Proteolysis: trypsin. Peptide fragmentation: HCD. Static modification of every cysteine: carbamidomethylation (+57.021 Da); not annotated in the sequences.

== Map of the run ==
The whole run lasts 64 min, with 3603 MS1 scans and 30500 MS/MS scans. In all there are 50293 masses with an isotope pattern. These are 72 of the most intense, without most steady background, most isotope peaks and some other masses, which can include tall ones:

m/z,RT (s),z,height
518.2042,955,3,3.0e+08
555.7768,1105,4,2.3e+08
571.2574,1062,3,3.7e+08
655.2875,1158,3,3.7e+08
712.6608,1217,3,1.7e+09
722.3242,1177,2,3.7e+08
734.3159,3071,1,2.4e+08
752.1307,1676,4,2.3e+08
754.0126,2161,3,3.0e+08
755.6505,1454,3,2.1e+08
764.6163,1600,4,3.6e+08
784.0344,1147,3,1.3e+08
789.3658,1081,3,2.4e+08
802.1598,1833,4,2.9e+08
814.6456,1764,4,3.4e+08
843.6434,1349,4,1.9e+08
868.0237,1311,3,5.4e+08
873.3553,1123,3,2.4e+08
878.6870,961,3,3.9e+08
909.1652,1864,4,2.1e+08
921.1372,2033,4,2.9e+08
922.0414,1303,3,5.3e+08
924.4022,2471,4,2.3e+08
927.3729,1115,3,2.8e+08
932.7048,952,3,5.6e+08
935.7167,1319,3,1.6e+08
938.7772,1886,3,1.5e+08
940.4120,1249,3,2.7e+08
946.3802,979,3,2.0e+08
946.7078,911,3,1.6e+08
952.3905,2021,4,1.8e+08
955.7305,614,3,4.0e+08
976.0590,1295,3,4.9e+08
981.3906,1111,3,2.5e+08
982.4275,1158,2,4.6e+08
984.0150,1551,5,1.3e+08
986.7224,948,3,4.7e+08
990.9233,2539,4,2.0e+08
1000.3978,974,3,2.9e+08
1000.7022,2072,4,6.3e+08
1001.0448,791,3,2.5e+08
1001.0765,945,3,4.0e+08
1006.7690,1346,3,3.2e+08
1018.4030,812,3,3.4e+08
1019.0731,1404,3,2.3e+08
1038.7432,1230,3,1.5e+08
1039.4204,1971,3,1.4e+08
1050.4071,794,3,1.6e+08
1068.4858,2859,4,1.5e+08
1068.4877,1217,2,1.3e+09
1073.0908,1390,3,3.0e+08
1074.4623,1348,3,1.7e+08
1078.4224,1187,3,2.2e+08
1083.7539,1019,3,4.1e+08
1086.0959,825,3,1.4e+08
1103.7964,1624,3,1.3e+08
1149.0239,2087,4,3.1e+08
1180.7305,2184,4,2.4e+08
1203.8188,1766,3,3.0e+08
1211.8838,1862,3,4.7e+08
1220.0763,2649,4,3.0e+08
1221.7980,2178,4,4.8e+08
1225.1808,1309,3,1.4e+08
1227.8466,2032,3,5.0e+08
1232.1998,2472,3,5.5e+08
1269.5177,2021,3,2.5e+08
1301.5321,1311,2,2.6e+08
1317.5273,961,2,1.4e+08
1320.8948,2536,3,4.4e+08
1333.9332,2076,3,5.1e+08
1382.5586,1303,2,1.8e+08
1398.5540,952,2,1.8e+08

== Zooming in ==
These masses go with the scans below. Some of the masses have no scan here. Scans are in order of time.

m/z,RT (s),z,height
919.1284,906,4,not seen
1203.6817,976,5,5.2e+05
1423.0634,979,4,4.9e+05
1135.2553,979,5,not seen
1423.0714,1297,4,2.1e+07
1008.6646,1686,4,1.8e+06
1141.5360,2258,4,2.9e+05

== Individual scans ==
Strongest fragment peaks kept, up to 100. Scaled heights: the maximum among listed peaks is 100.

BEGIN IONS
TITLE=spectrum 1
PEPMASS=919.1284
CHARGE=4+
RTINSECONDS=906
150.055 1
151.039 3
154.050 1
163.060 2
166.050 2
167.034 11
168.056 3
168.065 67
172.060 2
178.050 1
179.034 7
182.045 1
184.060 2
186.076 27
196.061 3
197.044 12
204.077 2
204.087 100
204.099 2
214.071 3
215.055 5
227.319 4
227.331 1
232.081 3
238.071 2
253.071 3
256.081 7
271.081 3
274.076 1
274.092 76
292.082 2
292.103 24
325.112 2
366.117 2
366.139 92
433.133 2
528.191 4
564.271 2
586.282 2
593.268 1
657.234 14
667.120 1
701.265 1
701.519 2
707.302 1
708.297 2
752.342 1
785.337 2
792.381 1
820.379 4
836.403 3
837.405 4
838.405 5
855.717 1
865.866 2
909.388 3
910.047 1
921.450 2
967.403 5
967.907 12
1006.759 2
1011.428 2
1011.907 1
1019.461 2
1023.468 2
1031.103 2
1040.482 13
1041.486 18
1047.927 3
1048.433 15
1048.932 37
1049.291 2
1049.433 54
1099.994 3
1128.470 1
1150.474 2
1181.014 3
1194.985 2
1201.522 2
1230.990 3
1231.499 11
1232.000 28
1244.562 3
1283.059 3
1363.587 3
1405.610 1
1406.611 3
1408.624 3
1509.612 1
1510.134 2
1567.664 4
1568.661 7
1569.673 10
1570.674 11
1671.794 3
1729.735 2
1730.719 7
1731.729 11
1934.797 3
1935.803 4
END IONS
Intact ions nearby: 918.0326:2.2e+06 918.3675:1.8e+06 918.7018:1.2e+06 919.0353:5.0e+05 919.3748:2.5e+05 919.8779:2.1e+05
Top hit: YEDAEVLDNTSTGR with an N-glycan of about 2102 Da, composition not settled, taking the precursor as the M+2 isotope peak
How sure: 90%
Fragment assignments:
- 204.087: oxonium HexNAc
- 366.139: oxonium HexHexNAc
- 168.065: oxonium HexNAc-2H2O
- 1049.433: b9
- 1232.000: Y5(2+) isotope
- 186.076: oxonium HexNAc-H2O
- 1231.499: Y5(2+)
- 1570.674: Y0 isotope
- 1569.673: Y0
- 528.191: oxonium Hex2HexNAc
- 820.379: b7
- 1406.611: y13
- 1150.474: b10
- 707.302: b6

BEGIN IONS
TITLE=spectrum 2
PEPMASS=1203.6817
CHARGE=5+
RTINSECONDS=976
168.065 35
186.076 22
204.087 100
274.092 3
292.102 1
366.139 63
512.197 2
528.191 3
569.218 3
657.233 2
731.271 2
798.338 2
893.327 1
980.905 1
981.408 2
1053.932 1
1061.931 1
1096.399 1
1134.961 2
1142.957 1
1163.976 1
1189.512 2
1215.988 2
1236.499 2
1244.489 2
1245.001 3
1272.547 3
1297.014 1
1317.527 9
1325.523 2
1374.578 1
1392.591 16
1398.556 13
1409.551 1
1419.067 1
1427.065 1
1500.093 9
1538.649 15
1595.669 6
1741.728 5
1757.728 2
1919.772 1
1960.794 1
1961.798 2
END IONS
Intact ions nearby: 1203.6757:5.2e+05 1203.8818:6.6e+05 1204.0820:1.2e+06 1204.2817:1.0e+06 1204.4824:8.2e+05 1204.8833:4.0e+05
Top hit: no reliable match

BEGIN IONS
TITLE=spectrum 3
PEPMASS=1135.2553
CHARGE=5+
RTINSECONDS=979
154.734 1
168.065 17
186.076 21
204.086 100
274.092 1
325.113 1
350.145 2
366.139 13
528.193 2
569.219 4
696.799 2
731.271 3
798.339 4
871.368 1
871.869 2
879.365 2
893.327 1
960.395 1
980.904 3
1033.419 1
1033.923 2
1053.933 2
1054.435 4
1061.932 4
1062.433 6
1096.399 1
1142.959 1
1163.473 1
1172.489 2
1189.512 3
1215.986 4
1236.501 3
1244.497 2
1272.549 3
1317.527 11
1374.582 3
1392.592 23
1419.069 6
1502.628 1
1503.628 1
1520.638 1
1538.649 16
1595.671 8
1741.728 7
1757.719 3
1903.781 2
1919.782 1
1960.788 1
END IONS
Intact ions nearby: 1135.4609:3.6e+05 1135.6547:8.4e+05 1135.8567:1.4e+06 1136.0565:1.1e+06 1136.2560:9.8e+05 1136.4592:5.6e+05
Top hit: none found

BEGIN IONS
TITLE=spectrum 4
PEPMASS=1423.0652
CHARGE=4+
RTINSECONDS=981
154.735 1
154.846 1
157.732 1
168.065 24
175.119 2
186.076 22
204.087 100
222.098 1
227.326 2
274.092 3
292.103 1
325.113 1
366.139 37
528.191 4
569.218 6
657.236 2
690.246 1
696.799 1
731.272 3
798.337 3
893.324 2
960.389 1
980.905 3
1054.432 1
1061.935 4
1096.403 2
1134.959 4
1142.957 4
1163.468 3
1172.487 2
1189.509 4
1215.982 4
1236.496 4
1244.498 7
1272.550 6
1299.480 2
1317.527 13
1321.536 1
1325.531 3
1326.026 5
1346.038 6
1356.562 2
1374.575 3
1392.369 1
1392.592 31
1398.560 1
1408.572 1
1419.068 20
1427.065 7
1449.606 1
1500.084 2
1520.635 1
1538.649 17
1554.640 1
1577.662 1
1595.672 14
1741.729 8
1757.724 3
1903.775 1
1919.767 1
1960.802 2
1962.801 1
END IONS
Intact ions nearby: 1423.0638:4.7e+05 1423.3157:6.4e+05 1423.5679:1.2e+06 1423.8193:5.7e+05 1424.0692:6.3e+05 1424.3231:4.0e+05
Top hit: CEGDVNECLSNPCDPRGTQNCVQRVNDFHCECR carrying about 1607 Da of N-glycan of unsettled composition
How sure: 90%
Fragment assignments:
- 204.087: oxonium HexNAc
- 366.139: oxonium HexHexNAc
- 1392.592: y10
- 168.065: oxonium HexNAc-2H2O
- 186.076: oxonium HexNAc-H2O
- 1244.498: Y5(4+)
- 1346.038: b23(2+)
- 569.218: y8(2+)
- 1236.496: y9
- 528.191: oxonium Hex2HexNAc
- 1061.935: y16(2+)
- 1163.468: Y3(4+)
- 1374.575: y10-H2O
- 175.119: y1
- 657.236: b6-H2O
- 696.799: y10(2+)
- 1903.775: b16
- 1520.635: y11

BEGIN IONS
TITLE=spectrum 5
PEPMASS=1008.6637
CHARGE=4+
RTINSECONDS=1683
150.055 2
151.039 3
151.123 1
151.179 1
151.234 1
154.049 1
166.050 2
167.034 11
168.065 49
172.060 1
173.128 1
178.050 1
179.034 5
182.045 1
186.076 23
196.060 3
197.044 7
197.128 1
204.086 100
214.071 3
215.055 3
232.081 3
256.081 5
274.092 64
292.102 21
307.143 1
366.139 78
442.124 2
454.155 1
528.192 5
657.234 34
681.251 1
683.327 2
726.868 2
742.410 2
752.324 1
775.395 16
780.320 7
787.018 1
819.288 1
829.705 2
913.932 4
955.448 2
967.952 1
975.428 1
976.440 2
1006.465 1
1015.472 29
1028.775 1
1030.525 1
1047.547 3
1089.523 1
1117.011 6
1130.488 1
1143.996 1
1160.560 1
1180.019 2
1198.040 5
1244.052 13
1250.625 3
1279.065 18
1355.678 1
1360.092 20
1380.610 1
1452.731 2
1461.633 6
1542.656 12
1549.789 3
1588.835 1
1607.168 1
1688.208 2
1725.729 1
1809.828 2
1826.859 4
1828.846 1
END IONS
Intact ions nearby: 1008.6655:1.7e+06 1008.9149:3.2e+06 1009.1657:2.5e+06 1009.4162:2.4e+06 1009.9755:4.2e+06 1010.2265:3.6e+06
Top hit: no reliable match

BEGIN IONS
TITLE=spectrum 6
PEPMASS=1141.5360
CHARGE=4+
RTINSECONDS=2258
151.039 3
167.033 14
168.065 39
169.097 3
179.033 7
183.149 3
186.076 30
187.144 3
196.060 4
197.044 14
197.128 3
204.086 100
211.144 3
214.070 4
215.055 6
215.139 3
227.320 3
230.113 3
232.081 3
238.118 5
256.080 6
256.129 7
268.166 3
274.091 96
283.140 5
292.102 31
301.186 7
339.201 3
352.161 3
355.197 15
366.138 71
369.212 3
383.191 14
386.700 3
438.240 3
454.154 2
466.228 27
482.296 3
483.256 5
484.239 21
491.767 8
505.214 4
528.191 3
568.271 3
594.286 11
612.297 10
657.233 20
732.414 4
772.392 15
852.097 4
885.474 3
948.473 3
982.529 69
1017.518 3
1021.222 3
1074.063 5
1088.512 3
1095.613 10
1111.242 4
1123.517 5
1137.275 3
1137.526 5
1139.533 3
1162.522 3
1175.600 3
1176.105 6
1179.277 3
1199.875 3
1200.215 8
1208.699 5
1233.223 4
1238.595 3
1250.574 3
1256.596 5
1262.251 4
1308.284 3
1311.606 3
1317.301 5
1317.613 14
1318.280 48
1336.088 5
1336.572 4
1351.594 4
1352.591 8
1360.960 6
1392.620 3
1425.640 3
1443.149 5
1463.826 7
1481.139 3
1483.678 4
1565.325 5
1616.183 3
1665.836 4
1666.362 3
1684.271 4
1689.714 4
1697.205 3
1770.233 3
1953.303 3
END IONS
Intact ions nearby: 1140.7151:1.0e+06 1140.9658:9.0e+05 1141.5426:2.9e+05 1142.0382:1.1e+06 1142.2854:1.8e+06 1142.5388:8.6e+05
Top hit: no confident match

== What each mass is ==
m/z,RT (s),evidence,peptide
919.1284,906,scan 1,"YEDAEVLDNTSTGR, glycosylated (about 2102 Da of glycan, composition uncertain), taking the precursor as the M+2 isotope peak"
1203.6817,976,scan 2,no label
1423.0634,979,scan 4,CEGDVNECLSNPCDPRGTQNCVQRVNDFHCECR carrying about 1607 Da of N-glycan of unsettled composition
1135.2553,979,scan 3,no label
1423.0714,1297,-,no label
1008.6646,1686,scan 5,no label
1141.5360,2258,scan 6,no label